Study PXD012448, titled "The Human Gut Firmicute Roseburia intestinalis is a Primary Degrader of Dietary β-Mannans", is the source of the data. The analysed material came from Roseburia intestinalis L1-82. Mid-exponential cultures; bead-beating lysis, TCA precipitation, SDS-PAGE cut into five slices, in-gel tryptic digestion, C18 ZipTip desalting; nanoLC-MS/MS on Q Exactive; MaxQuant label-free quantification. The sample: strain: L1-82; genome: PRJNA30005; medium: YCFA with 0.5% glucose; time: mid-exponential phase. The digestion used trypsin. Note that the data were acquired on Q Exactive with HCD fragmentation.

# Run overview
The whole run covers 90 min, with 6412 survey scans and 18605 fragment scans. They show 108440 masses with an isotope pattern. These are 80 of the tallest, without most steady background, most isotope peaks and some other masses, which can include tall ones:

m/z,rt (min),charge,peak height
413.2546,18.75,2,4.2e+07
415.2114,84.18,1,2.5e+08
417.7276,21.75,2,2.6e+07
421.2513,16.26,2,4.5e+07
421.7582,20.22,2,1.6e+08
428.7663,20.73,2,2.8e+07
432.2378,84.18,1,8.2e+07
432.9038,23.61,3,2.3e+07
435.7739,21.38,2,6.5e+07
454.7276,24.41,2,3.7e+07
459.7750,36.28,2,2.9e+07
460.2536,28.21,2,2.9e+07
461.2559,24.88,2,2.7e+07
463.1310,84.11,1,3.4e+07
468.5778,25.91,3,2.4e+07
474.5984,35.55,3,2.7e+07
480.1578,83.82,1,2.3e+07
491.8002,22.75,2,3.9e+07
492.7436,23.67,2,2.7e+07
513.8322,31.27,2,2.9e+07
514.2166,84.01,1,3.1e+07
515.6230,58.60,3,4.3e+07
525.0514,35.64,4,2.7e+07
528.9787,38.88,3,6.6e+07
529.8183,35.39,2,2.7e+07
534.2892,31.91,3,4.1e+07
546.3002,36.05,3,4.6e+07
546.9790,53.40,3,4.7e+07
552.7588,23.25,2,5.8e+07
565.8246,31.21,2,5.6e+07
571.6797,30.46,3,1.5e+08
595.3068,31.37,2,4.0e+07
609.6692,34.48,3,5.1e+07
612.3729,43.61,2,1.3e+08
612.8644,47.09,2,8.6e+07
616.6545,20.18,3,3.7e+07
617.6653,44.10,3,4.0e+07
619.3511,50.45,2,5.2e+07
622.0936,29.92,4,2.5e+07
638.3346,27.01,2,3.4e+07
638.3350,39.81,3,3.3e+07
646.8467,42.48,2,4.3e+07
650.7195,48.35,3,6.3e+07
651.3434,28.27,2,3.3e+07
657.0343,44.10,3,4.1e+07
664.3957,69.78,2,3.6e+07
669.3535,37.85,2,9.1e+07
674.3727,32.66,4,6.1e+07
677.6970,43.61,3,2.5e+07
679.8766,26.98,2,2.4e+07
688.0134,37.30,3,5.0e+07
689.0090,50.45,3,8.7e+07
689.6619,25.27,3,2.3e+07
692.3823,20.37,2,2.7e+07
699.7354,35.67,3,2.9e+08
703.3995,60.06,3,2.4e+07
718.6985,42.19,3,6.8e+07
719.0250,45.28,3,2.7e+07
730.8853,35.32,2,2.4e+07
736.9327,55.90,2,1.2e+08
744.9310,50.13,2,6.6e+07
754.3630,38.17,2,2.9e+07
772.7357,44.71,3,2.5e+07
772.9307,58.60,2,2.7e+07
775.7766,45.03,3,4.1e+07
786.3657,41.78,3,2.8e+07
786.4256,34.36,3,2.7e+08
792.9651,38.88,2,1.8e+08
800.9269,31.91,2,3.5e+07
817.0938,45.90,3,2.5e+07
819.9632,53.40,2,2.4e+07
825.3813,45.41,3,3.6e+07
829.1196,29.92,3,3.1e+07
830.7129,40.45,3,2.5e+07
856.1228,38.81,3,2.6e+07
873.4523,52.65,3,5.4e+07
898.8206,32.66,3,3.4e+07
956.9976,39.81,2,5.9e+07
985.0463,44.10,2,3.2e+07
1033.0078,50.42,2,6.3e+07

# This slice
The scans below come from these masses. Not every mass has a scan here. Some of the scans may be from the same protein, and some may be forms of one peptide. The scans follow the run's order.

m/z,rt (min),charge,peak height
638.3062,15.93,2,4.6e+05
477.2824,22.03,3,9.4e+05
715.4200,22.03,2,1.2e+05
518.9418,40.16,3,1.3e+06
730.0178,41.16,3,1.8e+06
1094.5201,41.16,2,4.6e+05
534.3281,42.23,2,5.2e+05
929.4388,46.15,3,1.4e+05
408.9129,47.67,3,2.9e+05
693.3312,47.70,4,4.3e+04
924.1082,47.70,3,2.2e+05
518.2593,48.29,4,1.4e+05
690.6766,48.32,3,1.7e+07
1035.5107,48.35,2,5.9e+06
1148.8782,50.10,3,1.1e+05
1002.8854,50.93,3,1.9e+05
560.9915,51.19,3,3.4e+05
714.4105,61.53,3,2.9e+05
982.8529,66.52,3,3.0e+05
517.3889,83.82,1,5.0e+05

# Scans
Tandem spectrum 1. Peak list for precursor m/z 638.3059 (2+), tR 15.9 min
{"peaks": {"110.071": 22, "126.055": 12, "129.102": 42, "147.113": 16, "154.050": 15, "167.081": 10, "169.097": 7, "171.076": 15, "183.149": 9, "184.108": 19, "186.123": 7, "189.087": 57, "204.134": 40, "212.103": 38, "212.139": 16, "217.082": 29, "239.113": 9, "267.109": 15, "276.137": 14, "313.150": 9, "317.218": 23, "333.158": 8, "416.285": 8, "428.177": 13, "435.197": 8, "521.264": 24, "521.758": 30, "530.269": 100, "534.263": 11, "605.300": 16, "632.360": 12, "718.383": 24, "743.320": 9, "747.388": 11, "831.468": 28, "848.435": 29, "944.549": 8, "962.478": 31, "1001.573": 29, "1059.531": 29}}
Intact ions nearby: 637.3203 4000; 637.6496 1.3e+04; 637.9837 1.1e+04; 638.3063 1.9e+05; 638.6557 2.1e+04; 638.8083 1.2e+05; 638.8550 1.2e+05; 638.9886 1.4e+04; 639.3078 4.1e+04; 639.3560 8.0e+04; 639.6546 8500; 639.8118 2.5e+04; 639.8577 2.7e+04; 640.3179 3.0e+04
Explained peaks:
| m/z | ion |
|---|---|
| 129.102 | y_1-H2O |
| 147.113 | y_1 |
| 184.108 | internal-PN-CO |
| 186.123 | y_2-H2O |
| 189.087 | a_2 |
| 204.134 | y_2 |
| 212.103 | internal-PN |
| 217.082 | b_2 |
| 313.150 | internal-PNT |
| 317.218 | y_3 |
| 416.285 | y_4 |
| 428.177 | b_4 |
| 521.264 | y_10-H2O++ |
| 521.758 | y_10-NH3++ |
| 530.269 | y_10++ |
| 632.360 | y_6 |
| 747.388 | y_7 |
| 848.435 | y_8 |
| 962.478 | y_9 |
| 1059.531 | y_10 |
Call: SEPNTDSEVLGK
Est. probability: 99%
Protein: Gamma-DL-glutamyl hydrolase (pgdS, C7G5B1)
Probable co-eluting peptide: M(ox)KGIILAGGSGTR, 2+, precursor 638.86. Ions: b_2 276.137, b_3 333.158, y_6 534.263, y_7 605.300, y_8 718.383, y_9 831.468, y_10 944.549, y_11 1001.573

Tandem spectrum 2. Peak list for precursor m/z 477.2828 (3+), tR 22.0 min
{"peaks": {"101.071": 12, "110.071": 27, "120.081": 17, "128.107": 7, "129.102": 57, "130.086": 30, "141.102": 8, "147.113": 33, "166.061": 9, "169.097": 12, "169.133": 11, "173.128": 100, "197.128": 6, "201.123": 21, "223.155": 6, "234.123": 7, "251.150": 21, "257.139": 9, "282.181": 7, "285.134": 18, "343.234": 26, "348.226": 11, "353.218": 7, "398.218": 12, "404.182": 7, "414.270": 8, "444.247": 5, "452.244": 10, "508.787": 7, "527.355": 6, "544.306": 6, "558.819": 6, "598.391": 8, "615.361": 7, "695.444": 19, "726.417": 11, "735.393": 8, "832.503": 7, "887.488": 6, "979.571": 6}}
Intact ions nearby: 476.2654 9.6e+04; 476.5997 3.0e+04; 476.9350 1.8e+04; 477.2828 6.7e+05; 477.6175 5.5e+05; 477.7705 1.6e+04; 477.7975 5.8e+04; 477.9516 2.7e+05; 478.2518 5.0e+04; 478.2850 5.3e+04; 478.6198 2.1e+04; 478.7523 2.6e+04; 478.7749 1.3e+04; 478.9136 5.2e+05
Explained peaks:
| m/z | ion |
|---|---|
| 110.071 | immonium H |
| 120.081 | immonium F |
| 129.102 | y_1-H2O |
| 130.086 | y_1-NH3 |
| 141.102 | internal-PA-CO |
| 147.113 | y_1 |
| 169.097 | internal-PA |
| 169.133 | internal-PV-CO |
| 173.128 | a_2 |
| 197.128 | internal-PV |
| 201.123 | b_2 |
| 223.155 | internal-LH-CO |
| 251.150 | internal-LH |
| 257.139 | internal-HF-CO |
| 282.181 | internal-PAL |
| 285.134 | internal-HF |
| 343.234 | y_3 |
| 348.226 | y_7++ |
| 353.218 | internal-PALA |
| 398.218 | internal-LHF |
| 414.270 | y_4 |
| 452.244 | b_8++ |
| 508.787 | b_9++ |
| 527.355 | y_5 |
| 544.306 | b_10++ |
| 558.819 | y_10++ |
| 598.391 | y_6 |
| 615.361 | y_11++ |
| 695.444 | y_7 |
| 735.393 | b_6 |
| 832.503 | y_8 |
| 979.571 | y_9 |
Call: TVLHFHPALAPVK
Est. probability: 99%
Protein: Glycine--tRNA ligase (glyS, C7GAH5)

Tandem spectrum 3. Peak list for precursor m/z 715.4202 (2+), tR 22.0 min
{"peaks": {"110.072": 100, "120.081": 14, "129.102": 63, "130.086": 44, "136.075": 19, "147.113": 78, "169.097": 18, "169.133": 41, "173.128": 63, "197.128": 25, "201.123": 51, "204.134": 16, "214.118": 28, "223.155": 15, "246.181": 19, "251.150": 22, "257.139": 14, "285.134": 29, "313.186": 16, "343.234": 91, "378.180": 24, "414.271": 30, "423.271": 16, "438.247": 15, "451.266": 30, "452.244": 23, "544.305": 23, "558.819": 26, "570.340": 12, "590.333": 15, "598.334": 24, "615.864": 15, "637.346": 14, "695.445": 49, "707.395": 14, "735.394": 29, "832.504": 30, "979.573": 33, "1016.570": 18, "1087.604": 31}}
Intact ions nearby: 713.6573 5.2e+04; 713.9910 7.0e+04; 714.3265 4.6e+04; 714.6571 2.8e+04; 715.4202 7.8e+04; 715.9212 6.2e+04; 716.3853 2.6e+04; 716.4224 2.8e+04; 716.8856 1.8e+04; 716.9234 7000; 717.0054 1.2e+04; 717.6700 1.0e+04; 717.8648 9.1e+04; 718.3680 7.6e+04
Same neutral mass as scan 2, in a different charge state and at about the same time. The peaks in common include that scan's b_10++, y_1, y_3, y_4, y_7, y_8, y_9 and y_10++.
Explained peaks:
| m/z | ion |
|---|---|
| 110.072 | immonium H |
| 120.081 | immonium F |
| 129.102 | y_1-H2O |
| 130.086 | y_1-NH3 |
| 147.113 | y_1 |
| 169.097 | internal-PA |
| 169.133 | internal-PV-CO |
| 173.128 | a_2 |
| 197.128 | internal-PV |
| 201.123 | b_2 |
| 223.155 | internal-LH-CO |
| 246.181 | y_2 |
| 251.150 | internal-LH |
| 257.139 | internal-HF-CO |
| 285.134 | internal-HF |
| 343.234 | y_3 |
| 414.271 | y_4 |
| 423.271 | a_4 |
| 451.266 | b_4 |
| 452.244 | b_8++ |
| 544.305 | b_10++ |
| 558.819 | y_10++ |
| 570.340 | a_5 |
| 598.334 | b_5 |
| 695.445 | y_7 |
| 707.395 | a_6 |
| 735.394 | b_6 |
| 832.504 | y_8 |
| 979.573 | y_9 |
| 1016.570 | b_9 |
| 1087.604 | b_10 |
Call: TVLHFHPALAPVK
Est. probability: 99%
Protein: Glycine--tRNA ligase (glyS, C7GAH5)

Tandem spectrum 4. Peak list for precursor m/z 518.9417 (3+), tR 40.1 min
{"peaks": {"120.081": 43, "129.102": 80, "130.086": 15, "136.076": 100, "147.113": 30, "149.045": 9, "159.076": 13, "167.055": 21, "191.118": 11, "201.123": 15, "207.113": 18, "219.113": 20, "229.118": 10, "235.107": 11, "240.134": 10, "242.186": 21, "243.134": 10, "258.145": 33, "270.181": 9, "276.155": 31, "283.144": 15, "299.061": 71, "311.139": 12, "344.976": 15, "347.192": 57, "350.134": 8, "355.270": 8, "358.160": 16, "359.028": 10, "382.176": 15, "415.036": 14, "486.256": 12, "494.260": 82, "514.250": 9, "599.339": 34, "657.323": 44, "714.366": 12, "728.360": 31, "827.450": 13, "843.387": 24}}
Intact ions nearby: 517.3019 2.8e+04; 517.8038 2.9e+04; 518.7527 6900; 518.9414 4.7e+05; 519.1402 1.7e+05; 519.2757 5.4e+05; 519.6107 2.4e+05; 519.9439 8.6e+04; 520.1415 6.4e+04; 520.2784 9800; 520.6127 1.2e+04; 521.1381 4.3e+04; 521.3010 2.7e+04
Explained peaks:
| m/z | ion |
|---|---|
| 120.081 | immonium F |
| 129.102 | y_1-H2O |
| 130.086 | y_1-NH3 |
| 136.076 | immonium Y |
| 147.113 | y_1 |
| 191.118 | internal-FA-CO |
| 201.123 | internal-DL-CO |
| 207.113 | internal-AY-CO |
| 219.113 | internal-FA |
| 229.118 | internal-DL |
| 235.107 | internal-AY |
| 242.186 | b_2 |
| 243.134 | internal-IE |
| 258.145 | y_2-H2O |
| 276.155 | y_2 |
| 283.144 | internal-YF-CO |
| 311.139 | internal-YF |
| 347.192 | y_3 |
| 350.134 | internal-DAY |
| 355.270 | b_3 |
| 358.160 | internal-IED |
| 382.176 | internal-AYF |
| 486.256 | internal-KIED |
| 494.260 | y_4 |
| 599.339 | b_5 |
| 657.323 | y_5 |
| 728.360 | y_6 |
| 827.450 | b_7 |
| 843.387 | y_7 |
Call: IKIEDLDAYFAEK
Est. probability: 99%
Protein: Glycine--tRNA ligase (glyS, C7GAH5)

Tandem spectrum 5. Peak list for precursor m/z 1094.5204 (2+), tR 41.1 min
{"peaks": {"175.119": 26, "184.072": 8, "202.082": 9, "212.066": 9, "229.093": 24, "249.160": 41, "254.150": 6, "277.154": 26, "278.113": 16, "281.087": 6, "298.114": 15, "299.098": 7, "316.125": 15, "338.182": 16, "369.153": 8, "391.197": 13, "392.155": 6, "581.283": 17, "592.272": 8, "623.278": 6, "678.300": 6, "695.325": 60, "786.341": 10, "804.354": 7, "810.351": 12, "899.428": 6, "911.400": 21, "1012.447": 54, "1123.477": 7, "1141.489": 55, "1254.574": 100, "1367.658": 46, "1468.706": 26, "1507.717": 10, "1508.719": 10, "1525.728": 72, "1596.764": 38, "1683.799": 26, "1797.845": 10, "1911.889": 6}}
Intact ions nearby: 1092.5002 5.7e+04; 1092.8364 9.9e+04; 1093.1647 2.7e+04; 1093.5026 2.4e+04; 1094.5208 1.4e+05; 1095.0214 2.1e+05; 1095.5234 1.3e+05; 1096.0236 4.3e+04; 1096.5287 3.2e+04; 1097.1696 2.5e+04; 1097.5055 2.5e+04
Explained peaks:
| m/z | ion |
|---|---|
| 175.119 | y_1 |
| 184.072 | internal-NS-H2O |
| 202.082 | internal-NS |
| 229.093 | internal-NN |
| 249.160 | a_2 |
| 277.154 | b_2 |
| 278.113 | internal-YN |
| 298.114 | internal-NNS-H2O |
| 316.125 | internal-NNS |
| 338.182 | y_2 |
| 391.197 | b_3 |
| 392.155 | internal-YNN |
| 581.283 | y_4 |
| 592.272 | b_5 |
| 678.300 | y_5-NH3 |
| 695.325 | y_5 |
| 804.354 | b_8-NH3 |
| 810.351 | y_6 |
| 899.428 | y_16++ |
| 911.400 | y_7 |
| 1012.447 | y_8 |
| 1123.477 | y_9-H2O |
| 1141.489 | y_9 |
| 1254.574 | y_10 |
| 1367.658 | y_11 |
| 1468.706 | y_12 |
| 1507.717 | y_13-H2O |
| 1508.719 | y_13-H2O isotope |
| 1525.728 | y_13 |
| 1596.764 | y_14 |
| 1683.799 | y_15 |
| 1797.845 | y_16 |
| 1911.889 | y_17 |
Call: LYNNSAGTILETTDNGWYR
Est. probability: 99%
Protein: Gamma-DL-glutamyl hydrolase (pgdS, C7G5B1)

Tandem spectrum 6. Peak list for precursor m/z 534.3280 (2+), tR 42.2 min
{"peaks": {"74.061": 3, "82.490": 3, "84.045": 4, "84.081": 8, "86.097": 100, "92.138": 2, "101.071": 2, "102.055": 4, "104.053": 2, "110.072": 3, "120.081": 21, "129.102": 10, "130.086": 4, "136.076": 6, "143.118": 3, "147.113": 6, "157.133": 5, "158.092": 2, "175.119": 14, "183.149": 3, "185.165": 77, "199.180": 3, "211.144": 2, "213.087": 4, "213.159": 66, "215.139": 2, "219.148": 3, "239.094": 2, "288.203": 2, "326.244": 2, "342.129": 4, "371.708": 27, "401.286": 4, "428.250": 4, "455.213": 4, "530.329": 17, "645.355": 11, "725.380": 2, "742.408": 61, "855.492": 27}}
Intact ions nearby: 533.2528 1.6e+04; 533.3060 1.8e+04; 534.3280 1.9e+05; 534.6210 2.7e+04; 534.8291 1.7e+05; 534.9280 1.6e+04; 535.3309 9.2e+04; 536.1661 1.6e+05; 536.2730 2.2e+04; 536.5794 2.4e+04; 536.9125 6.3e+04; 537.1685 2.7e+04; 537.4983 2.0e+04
Explained peaks:
| m/z | ion |
|---|---|
| 84.045 | immonium E-H2O |
| 86.097 | immonium L/I |
| 102.055 | immonium E |
| 158.092 | y_1-NH3 |
| 175.119 | y_1 |
| 183.149 | internal-LP-CO |
| 185.165 | a_2 |
| 211.144 | internal-LP |
| 213.087 | internal-PD |
| 213.159 | b_2 |
| 288.203 | y_2 |
| 326.244 | b_3 |
| 342.129 | internal-PDE |
| 371.708 | y_6++ |
| 401.286 | y_3 |
| 428.250 | y_7++ |
| 455.213 | internal-LPDE |
| 530.329 | y_4 |
| 645.355 | y_5 |
| 725.380 | y_6-NH3 |
| 742.408 | y_6 |
| 855.492 | y_7 |
Call: VILPDELLR
Est. probability: 99%
Protein: Toxin-antitoxin system, toxin component, PIN family (RIL182_00502, C7GBD8)

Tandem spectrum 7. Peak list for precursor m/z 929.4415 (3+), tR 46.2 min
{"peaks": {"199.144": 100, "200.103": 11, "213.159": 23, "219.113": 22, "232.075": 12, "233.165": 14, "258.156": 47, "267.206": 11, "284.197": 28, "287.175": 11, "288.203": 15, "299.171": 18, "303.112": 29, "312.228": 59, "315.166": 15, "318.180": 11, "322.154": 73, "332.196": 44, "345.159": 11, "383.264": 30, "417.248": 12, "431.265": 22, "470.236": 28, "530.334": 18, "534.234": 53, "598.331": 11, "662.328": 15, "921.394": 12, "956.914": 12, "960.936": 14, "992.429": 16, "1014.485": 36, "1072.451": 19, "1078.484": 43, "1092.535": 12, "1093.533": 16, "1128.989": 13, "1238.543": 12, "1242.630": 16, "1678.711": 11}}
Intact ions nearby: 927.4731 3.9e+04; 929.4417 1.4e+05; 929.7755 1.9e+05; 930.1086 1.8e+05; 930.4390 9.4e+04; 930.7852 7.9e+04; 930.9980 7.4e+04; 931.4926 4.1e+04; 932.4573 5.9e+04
Explained peaks:
| m/z | ion |
|---|---|
| 199.144 | b_2 |
| 213.159 | internal-VL |
| 219.113 | internal-AF |
| 232.075 | internal-C(cam)A |
| 258.156 | y_2-CH4SO |
| 284.197 | internal-VLA |
| 303.112 | internal-C(cam)AA |
| 312.228 | b_3 |
| 322.154 | y_2 |
| 332.196 | internal-LAF |
| 345.159 | internal-LC(cam)A |
| 383.264 | b_4 |
| 431.265 | internal-VLAF |
| 470.236 | y_4-CH4SO |
| 530.334 | b_5 |
| 534.234 | y_4 |
| 598.331 | y_5-CH4SO |
| 662.328 | y_5 |
| 921.394 | y_15++ |
| 956.914 | y_16++ |
| 992.429 | y_17++ |
| 1014.485 | y_9-CH4SO |
| 1072.451 | y_18++ |
| 1078.484 | y_9 |
| 1128.989 | y_19++ |
| 1678.711 | y_14 |
Call: VVLAFLC(cam)AAYDEENIGTEEKPDM(ox)R
Est. probability: 99%
Protein: Glycine--tRNA ligase (glyS, C7GAH5)

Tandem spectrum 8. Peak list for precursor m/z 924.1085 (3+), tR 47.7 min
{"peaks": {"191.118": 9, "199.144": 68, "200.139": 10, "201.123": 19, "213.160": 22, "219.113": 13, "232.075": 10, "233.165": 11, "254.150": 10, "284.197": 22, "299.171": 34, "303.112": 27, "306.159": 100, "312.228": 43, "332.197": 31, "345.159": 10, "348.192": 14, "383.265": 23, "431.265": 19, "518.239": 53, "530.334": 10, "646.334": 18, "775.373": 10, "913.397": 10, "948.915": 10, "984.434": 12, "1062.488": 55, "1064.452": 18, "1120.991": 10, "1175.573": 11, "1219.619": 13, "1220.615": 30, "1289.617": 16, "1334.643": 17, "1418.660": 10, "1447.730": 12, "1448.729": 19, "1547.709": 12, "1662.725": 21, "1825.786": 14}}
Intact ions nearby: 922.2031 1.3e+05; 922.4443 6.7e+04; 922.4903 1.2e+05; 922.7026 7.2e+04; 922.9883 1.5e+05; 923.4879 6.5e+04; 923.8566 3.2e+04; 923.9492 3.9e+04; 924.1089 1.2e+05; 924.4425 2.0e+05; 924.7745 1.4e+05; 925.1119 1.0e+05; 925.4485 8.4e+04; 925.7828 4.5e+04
Relative to scan 7, the neutral mass is about 16.00 Da lighter. Shared peaks include that scan's b_2, b_3, b_4 and b_5. Moved by the same mass: scan 7's y_2 to 306.159, y_4 to 518.239, y_5 to 646.334, y_9 to 1062.488, y_14 to 1662.725.
Explained peaks:
| m/z | ion |
|---|---|
| 191.118 | internal-AF-CO |
| 199.144 | b_2 |
| 213.160 | internal-VL |
| 219.113 | internal-AF |
| 232.075 | internal-C(cam)A |
| 284.197 | internal-VLA |
| 303.112 | internal-C(cam)AA |
| 306.159 | y_2 |
| 312.228 | b_3 |
| 332.197 | internal-LAF |
| 345.159 | internal-LC(cam)A |
| 383.265 | b_4 |
| 431.265 | internal-VLAF |
| 518.239 | y_4 |
| 530.334 | b_5 |
| 646.334 | y_5 |
| 775.373 | y_6 |
| 913.397 | y_15++ |
| 948.915 | y_16++ |
| 984.434 | y_17++ |
| 1062.488 | y_9 |
| 1064.452 | y_18++ |
| 1120.991 | y_19++ |
| 1175.573 | y_10 |
| 1289.617 | y_11 |
| 1334.643 | b_12-H2O |
| 1418.660 | y_12 |
| 1547.709 | y_13 |
| 1662.725 | y_14 |
| 1825.786 | y_15 |
Call: VVLAFLC(cam)AAYDEENIGTEEKPDMR
Est. probability: 99%
Protein: Glycine--tRNA ligase (glyS, C7GAH5)

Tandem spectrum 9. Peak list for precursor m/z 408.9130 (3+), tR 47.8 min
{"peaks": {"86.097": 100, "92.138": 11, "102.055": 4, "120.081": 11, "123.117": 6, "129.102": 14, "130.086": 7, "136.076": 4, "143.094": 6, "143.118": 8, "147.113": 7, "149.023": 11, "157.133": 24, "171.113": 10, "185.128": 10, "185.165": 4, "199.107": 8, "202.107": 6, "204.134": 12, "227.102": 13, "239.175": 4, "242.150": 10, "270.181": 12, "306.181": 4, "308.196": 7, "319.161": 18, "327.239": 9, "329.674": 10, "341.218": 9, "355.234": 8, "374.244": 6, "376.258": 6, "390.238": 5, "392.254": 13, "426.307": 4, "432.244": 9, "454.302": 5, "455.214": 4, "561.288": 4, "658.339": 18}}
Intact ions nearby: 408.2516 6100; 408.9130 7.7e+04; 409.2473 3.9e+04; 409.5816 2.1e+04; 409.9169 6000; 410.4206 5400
Explained peaks: no ion series assigned
Call: no confident match

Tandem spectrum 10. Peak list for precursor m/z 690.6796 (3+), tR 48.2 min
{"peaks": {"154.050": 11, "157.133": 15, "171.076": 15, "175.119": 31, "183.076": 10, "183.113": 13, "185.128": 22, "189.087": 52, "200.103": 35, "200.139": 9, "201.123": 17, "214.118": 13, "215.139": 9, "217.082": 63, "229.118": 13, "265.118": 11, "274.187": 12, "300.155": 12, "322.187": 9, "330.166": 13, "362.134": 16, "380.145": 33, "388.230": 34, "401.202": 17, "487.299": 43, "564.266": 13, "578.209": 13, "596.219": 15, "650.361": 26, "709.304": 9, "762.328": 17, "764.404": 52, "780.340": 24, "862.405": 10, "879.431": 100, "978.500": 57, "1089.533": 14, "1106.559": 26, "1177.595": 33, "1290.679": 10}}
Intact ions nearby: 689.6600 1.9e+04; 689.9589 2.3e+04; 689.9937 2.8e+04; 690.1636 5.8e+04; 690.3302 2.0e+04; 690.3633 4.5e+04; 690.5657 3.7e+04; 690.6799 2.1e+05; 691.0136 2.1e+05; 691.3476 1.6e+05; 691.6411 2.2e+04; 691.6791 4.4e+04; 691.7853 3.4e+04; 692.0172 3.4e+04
Explained peaks:
| m/z | ion |
|---|---|
| 157.133 | internal-IA-CO |
| 175.119 | y_1 |
| 185.128 | internal-IA |
| 189.087 | a_2 |
| 200.103 | internal-AQ |
| 201.123 | internal-DI-CO |
| 214.118 | internal-VN |
| 217.082 | b_2 |
| 229.118 | internal-DI |
| 265.118 | internal-YT |
| 274.187 | y_2 |
| 300.155 | internal-DIA |
| 330.166 | internal-TDI |
| 362.134 | b_3-H2O |
| 380.145 | b_3 |
| 388.230 | y_3 |
| 401.202 | internal-TDIA |
| 487.299 | y_4 |
| 578.209 | b_5-H2O |
| 596.219 | b_5 |
| 650.361 | y_5 |
| 709.304 | b_6 |
| 762.328 | b_7-H2O |
| 764.404 | y_6 |
| 780.340 | b_7 |
| 862.405 | y_7-NH3 |
| 879.431 | y_7 |
| 978.500 | y_8 |
| 1089.533 | y_9-NH3 |
| 1106.559 | y_9 |
| 1177.595 | y_10 |
| 1290.679 | y_11 |
Call: SEYTDIAIAQVDNYVNVR
Est. probability: 99%
Protein: Gamma-DL-glutamyl hydrolase (pgdS, C7G5B1)

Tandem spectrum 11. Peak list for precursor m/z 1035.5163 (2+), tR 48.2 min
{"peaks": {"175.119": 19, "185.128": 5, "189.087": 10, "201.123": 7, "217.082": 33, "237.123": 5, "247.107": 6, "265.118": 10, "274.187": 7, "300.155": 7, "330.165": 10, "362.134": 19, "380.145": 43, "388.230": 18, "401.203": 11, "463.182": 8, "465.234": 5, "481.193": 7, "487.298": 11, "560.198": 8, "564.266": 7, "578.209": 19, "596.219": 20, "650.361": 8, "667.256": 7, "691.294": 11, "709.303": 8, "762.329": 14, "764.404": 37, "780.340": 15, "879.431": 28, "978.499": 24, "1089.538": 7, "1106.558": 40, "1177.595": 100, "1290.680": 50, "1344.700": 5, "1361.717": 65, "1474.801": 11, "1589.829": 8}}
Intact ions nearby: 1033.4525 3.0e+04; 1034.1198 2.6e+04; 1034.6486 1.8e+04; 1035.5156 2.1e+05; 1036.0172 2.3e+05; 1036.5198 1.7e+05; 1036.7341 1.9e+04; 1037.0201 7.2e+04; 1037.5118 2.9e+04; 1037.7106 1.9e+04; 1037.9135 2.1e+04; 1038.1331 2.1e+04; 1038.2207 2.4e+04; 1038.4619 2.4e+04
Same neutral mass as scan 10, in a different charge state and at about the same time. The peaks in common include scan 10's y_4, y_5, y_6, y_7, y_8, y_9, y_10 and y_11.
Explained peaks:
| m/z | ion |
|---|---|
| 175.119 | y_1 |
| 185.128 | internal-IA |
| 189.087 | a_2 |
| 217.082 | b_2 |
| 237.123 | internal-YT-CO |
| 247.107 | internal-YT-H2O |
| 265.118 | internal-YT |
| 274.187 | y_2 |
| 300.155 | internal-DIA |
| 330.165 | internal-TDI |
| 362.134 | b_3-H2O |
| 380.145 | b_3 |
| 388.230 | y_3 |
| 401.203 | internal-TDIA |
| 463.182 | b_4-H2O |
| 481.193 | b_4 |
| 487.298 | y_4 |
| 578.209 | b_5-H2O |
| 596.219 | b_5 |
| 650.361 | y_5 |
| 691.294 | b_6-H2O |
| 709.303 | b_6 |
| 762.329 | b_7-H2O |
| 764.404 | y_6 |
| 780.340 | b_7 |
| 879.431 | y_7 |
| 978.499 | y_8 |
| 1089.538 | y_9-NH3 |
| 1106.558 | y_9 |
| 1177.595 | y_10 |
| 1290.680 | y_11 |
| 1344.700 | y_12-NH3 |
| 1361.717 | y_12 |
| 1474.801 | y_13 |
| 1589.829 | y_14 |
Call: SEYTDIAIAQVDNYVNVR
Est. probability: 99%
Protein: Gamma-DL-glutamyl hydrolase (pgdS, C7G5B1)

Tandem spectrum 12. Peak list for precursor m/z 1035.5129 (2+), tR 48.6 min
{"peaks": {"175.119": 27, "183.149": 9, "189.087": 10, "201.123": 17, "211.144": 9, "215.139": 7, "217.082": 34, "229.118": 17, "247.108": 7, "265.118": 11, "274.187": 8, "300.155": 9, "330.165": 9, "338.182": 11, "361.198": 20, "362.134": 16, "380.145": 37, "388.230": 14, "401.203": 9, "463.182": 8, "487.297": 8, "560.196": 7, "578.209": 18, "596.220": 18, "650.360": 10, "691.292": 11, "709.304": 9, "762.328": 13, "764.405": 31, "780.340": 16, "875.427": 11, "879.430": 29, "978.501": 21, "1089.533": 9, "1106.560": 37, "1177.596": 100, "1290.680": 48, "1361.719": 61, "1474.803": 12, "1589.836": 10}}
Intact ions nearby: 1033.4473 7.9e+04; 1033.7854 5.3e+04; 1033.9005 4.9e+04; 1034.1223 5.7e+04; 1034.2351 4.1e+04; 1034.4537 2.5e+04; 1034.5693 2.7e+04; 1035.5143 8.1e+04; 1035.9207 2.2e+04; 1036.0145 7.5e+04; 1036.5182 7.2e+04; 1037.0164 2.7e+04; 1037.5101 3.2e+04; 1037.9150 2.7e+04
The same neutral mass as scan 10, in a different charge state and at about the same time. Shared peaks include that scan's y_4, y_5, y_6, y_7, y_8, y_9, y_10 and y_11.
Explained peaks:
| m/z | ion |
|---|---|
| 175.119 | y_1 |
| 189.087 | a_2 |
| 201.123 | internal-DI-CO |
| 217.082 | b_2 |
| 229.118 | internal-DI |
| 247.108 | internal-YT-H2O |
| 265.118 | internal-YT |
| 274.187 | y_2 |
| 300.155 | internal-DIA |
| 330.165 | internal-TDI |
| 362.134 | b_3-H2O |
| 380.145 | b_3 |
| 388.230 | y_3 |
| 401.203 | internal-TDIA |
| 463.182 | b_4-H2O |
| 487.297 | y_4 |
| 578.209 | b_5-H2O |
| 596.220 | b_5 |
| 650.360 | y_5 |
| 691.292 | b_6-H2O |
| 709.304 | b_6 |
| 762.328 | b_7-H2O |
| 764.405 | y_6 |
| 780.340 | b_7 |
| 879.430 | y_7 |
| 978.501 | y_8 |
| 1089.533 | y_9-NH3 |
| 1106.560 | y_9 |
| 1177.596 | y_10 |
| 1290.680 | y_11 |
| 1361.719 | y_12 |
| 1474.803 | y_13 |
| 1589.836 | y_14 |
Call: SEYTDIAIAQVDNYVNVR
Est. probability: 99%
Protein: Gamma-DL-glutamyl hydrolase (pgdS, C7G5B1)

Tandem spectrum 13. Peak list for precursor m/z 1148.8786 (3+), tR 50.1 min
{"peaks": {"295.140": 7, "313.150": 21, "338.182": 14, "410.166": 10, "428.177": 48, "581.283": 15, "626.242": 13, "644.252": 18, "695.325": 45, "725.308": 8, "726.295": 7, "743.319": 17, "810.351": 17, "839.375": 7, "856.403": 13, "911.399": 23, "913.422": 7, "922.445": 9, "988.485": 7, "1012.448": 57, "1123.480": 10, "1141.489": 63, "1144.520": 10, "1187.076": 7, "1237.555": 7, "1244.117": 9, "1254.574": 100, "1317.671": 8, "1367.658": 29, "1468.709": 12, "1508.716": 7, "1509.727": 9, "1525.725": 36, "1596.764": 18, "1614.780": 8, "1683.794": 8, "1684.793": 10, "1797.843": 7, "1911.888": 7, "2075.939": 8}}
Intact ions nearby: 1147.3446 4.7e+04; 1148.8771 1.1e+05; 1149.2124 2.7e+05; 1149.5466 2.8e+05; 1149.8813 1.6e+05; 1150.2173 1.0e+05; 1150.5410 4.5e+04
Compared with scan 5, the neutral mass is about 1256.59 Da heavier. Shared peaks include that scan's y_10, y_11, y_12, y_13, y_14, y_15, y_16 and y_17.
Explained peaks:
| m/z | ion |
|---|---|
| 295.140 | internal-PNT-H2O |
| 313.150 | internal-PNT |
| 338.182 | y_2 |
| 410.166 | b_4-H2O |
| 428.177 | b_4 |
| 581.283 | y_4 |
| 626.242 | b_6-H2O |
| 644.252 | b_6 |
| 695.325 | y_5 |
| 810.351 | y_6 |
| 911.399 | y_7 |
| 1012.448 | y_8 |
| 1123.480 | y_9-H2O |
| 1141.489 | y_9 |
| 1187.076 | y_21++ |
| 1237.555 | y_10-NH3 |
| 1254.574 | y_10 |
| 1367.658 | y_11 |
| 1468.709 | y_12 |
| 1525.725 | y_13 |
| 1596.764 | y_14 |
| 1614.780 | y_29++ |
| 1683.794 | y_15 |
| 1684.793 | y_15 isotope |
| 1797.843 | y_16 |
| 1911.888 | y_17 |
Call: SEPNTDSEVLGKLYNNSAGTILETTDNGWYR
Est. probability: 99%
Protein: Gamma-DL-glutamyl hydrolase (pgdS, C7G5B1)

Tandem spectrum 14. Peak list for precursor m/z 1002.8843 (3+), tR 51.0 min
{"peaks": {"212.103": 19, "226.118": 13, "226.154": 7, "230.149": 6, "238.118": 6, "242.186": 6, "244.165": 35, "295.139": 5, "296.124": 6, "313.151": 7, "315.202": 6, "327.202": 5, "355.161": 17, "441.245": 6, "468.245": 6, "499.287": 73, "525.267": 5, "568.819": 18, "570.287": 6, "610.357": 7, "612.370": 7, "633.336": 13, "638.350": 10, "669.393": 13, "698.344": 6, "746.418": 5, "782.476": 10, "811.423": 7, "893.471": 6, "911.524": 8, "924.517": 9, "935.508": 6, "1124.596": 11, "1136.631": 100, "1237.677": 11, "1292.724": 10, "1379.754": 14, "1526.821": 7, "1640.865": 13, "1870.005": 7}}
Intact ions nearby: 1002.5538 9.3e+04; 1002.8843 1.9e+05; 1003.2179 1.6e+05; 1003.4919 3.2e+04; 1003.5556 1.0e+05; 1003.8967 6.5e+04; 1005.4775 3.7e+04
Explained peaks: no ion series assigned
Call: unassigned

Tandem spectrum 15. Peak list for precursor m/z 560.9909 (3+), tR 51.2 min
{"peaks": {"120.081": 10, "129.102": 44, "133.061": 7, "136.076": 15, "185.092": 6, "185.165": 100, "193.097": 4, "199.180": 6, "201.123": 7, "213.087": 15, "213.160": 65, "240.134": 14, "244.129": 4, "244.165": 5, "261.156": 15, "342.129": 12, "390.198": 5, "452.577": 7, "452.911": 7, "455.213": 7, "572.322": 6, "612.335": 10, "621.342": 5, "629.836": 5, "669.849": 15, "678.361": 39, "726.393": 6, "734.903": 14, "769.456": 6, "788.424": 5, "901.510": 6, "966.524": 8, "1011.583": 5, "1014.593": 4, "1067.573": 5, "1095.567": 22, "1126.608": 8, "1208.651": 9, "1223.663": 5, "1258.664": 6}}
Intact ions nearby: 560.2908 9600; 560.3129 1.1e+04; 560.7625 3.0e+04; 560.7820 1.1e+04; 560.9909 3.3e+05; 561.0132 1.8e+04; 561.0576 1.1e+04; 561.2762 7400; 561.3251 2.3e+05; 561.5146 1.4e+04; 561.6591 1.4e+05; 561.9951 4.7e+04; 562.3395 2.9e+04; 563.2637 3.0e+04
Against scan 6, the neutral mass is about 613.31 Da heavier. The peaks in common include scan 6's b_2. Shifted by that mass, divided by the ion's charge: that scan's y_1 to 788.424 (y_6 here), y_2 to 901.510 (y_7 here), y_3 to 1014.593 (y_8 here), y_5 to 1258.664 (y_10 here), y_6++ to 678.361 (y_11++ here).
Explained peaks:
| m/z | ion |
|---|---|
| 133.061 | y_1 |
| 185.092 | internal-PD-CO |
| 185.165 | a_2 |
| 213.087 | internal-PD |
| 213.160 | b_2 |
| 244.129 | y_2-NH3 |
| 261.156 | y_2 |
| 342.129 | internal-PDE |
| 390.198 | y_3 |
| 452.577 | y_11+++ |
| 452.911 | y_11+++ isotope |
| 455.213 | internal-LPDE |
| 572.322 | y_9++ |
| 629.836 | y_10++ |
| 669.849 | y_11-NH3++ |
| 678.361 | y_11++ |
| 726.393 | y_12-NH3++ |
| 734.903 | y_12++ |
| 788.424 | y_6 |
| 901.510 | y_7 |
| 1014.593 | y_8 |
| 1126.608 | y_9-NH3 |
| 1258.664 | y_10 |
Call: VILPDELLRELEKN
Est. probability: 99%
Protein: Toxin-antitoxin system, toxin component, PIN family (RIL182_00502, C7GBD8)

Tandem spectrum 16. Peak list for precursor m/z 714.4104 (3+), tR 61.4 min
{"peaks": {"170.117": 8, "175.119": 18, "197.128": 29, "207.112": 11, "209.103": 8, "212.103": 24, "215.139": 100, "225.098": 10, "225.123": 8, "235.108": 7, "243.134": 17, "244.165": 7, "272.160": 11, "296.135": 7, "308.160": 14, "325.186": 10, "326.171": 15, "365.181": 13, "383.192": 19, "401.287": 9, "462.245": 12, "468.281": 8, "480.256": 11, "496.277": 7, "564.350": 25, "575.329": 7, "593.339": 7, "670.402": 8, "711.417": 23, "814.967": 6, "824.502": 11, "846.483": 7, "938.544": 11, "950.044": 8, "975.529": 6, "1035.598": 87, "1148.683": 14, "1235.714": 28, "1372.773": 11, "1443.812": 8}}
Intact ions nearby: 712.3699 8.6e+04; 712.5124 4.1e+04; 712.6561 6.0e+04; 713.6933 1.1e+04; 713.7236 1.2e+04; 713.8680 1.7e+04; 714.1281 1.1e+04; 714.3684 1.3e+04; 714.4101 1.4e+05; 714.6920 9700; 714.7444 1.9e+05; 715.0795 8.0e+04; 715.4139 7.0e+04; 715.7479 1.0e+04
Explained peaks:
| m/z | ion |
|---|---|
| 175.119 | y_1 |
| 209.103 | internal-AH |
| 212.103 | internal-PN |
| 215.139 | a_2 |
| 225.098 | internal-HS |
| 225.123 | b_2-H2O |
| 243.134 | b_2 |
| 272.160 | internal-ITG |
| 296.135 | internal-AHS |
| 325.186 | internal-IPN |
| 326.171 | b_3-H2O |
| 383.192 | b_4-H2O |
| 401.287 | y_3 |
| 496.277 | b_5-H2O |
| 564.350 | y_4 |
| 593.339 | b_12-H2O++ |
| 711.417 | y_5 |
| 824.502 | y_6 |
| 938.544 | y_7 |
| 950.044 | y_17++ |
| 975.529 | b_10-H2O |
| 1035.598 | y_8 |
| 1148.683 | y_9 |
| 1235.714 | y_10 |
| 1372.773 | y_11 |
| 1443.812 | y_12 |
Call: EITGILAAHSIPNLFYILR
Est. probability: 99%
Protein: Toxin-antitoxin system, toxin component, PIN family (RIL182_00502, C7GBD8)

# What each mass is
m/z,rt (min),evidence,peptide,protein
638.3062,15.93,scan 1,SEPNTDSEVLGK,pgdS
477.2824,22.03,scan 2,TVLHFHPALAPVK,glyS
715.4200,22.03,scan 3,TVLHFHPALAPVK,glyS
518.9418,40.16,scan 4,IKIEDLDAYFAEK,glyS
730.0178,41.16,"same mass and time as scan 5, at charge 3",LYNNSAGTILETTDNGWYR,pgdS
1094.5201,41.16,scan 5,LYNNSAGTILETTDNGWYR,pgdS
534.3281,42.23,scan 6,VILPDELLR,"Toxin-antitoxin system, toxin component, PIN family (C7GBD8)"
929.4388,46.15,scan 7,VVLAFLC(cam)AAYDEENIGTEEKPDM(ox)R,glyS
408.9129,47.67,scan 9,unassigned,-
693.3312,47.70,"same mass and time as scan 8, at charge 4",VVLAFLC(cam)AAYDEENIGTEEKPDMR,glyS
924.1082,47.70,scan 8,VVLAFLC(cam)AAYDEENIGTEEKPDMR,glyS
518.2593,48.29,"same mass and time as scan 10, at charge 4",SEYTDIAIAQVDNYVNVR,pgdS
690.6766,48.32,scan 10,SEYTDIAIAQVDNYVNVR,pgdS
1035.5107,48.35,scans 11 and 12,SEYTDIAIAQVDNYVNVR,pgdS
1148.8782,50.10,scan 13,SEPNTDSEVLGKLYNNSAGTILETTDNGWYR,pgdS
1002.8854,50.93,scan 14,unassigned,-
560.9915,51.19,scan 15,VILPDELLRELEKN,"Toxin-antitoxin system, toxin component, PIN family (C7GBD8)"
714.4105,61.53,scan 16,EITGILAAHSIPNLFYILR,"Toxin-antitoxin system, toxin component, PIN family (C7GBD8)"
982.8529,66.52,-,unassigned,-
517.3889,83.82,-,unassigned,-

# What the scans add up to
- Scans 1, 5, 10, 11, 12 and 13: 4 peptides of Gamma-DL-glutamyl hydrolase (pgdS, C7G5B1). These scans cover residues 88-136 of its 398 residues.
- Scans 2, 3, 4, 7 and 8: 3 peptides of Glycine--tRNA ligase (glyS, C7GAH5). These scans cover residues 338-374 and 450-462 of its 465 residues.
- Scans 6, 15 and 16: 3 peptides of Toxin-antitoxin system, toxin component, PIN family (RIL182_00502, C7GBD8). These scans cover residues 35-53 and 126-139 of its 139 residues.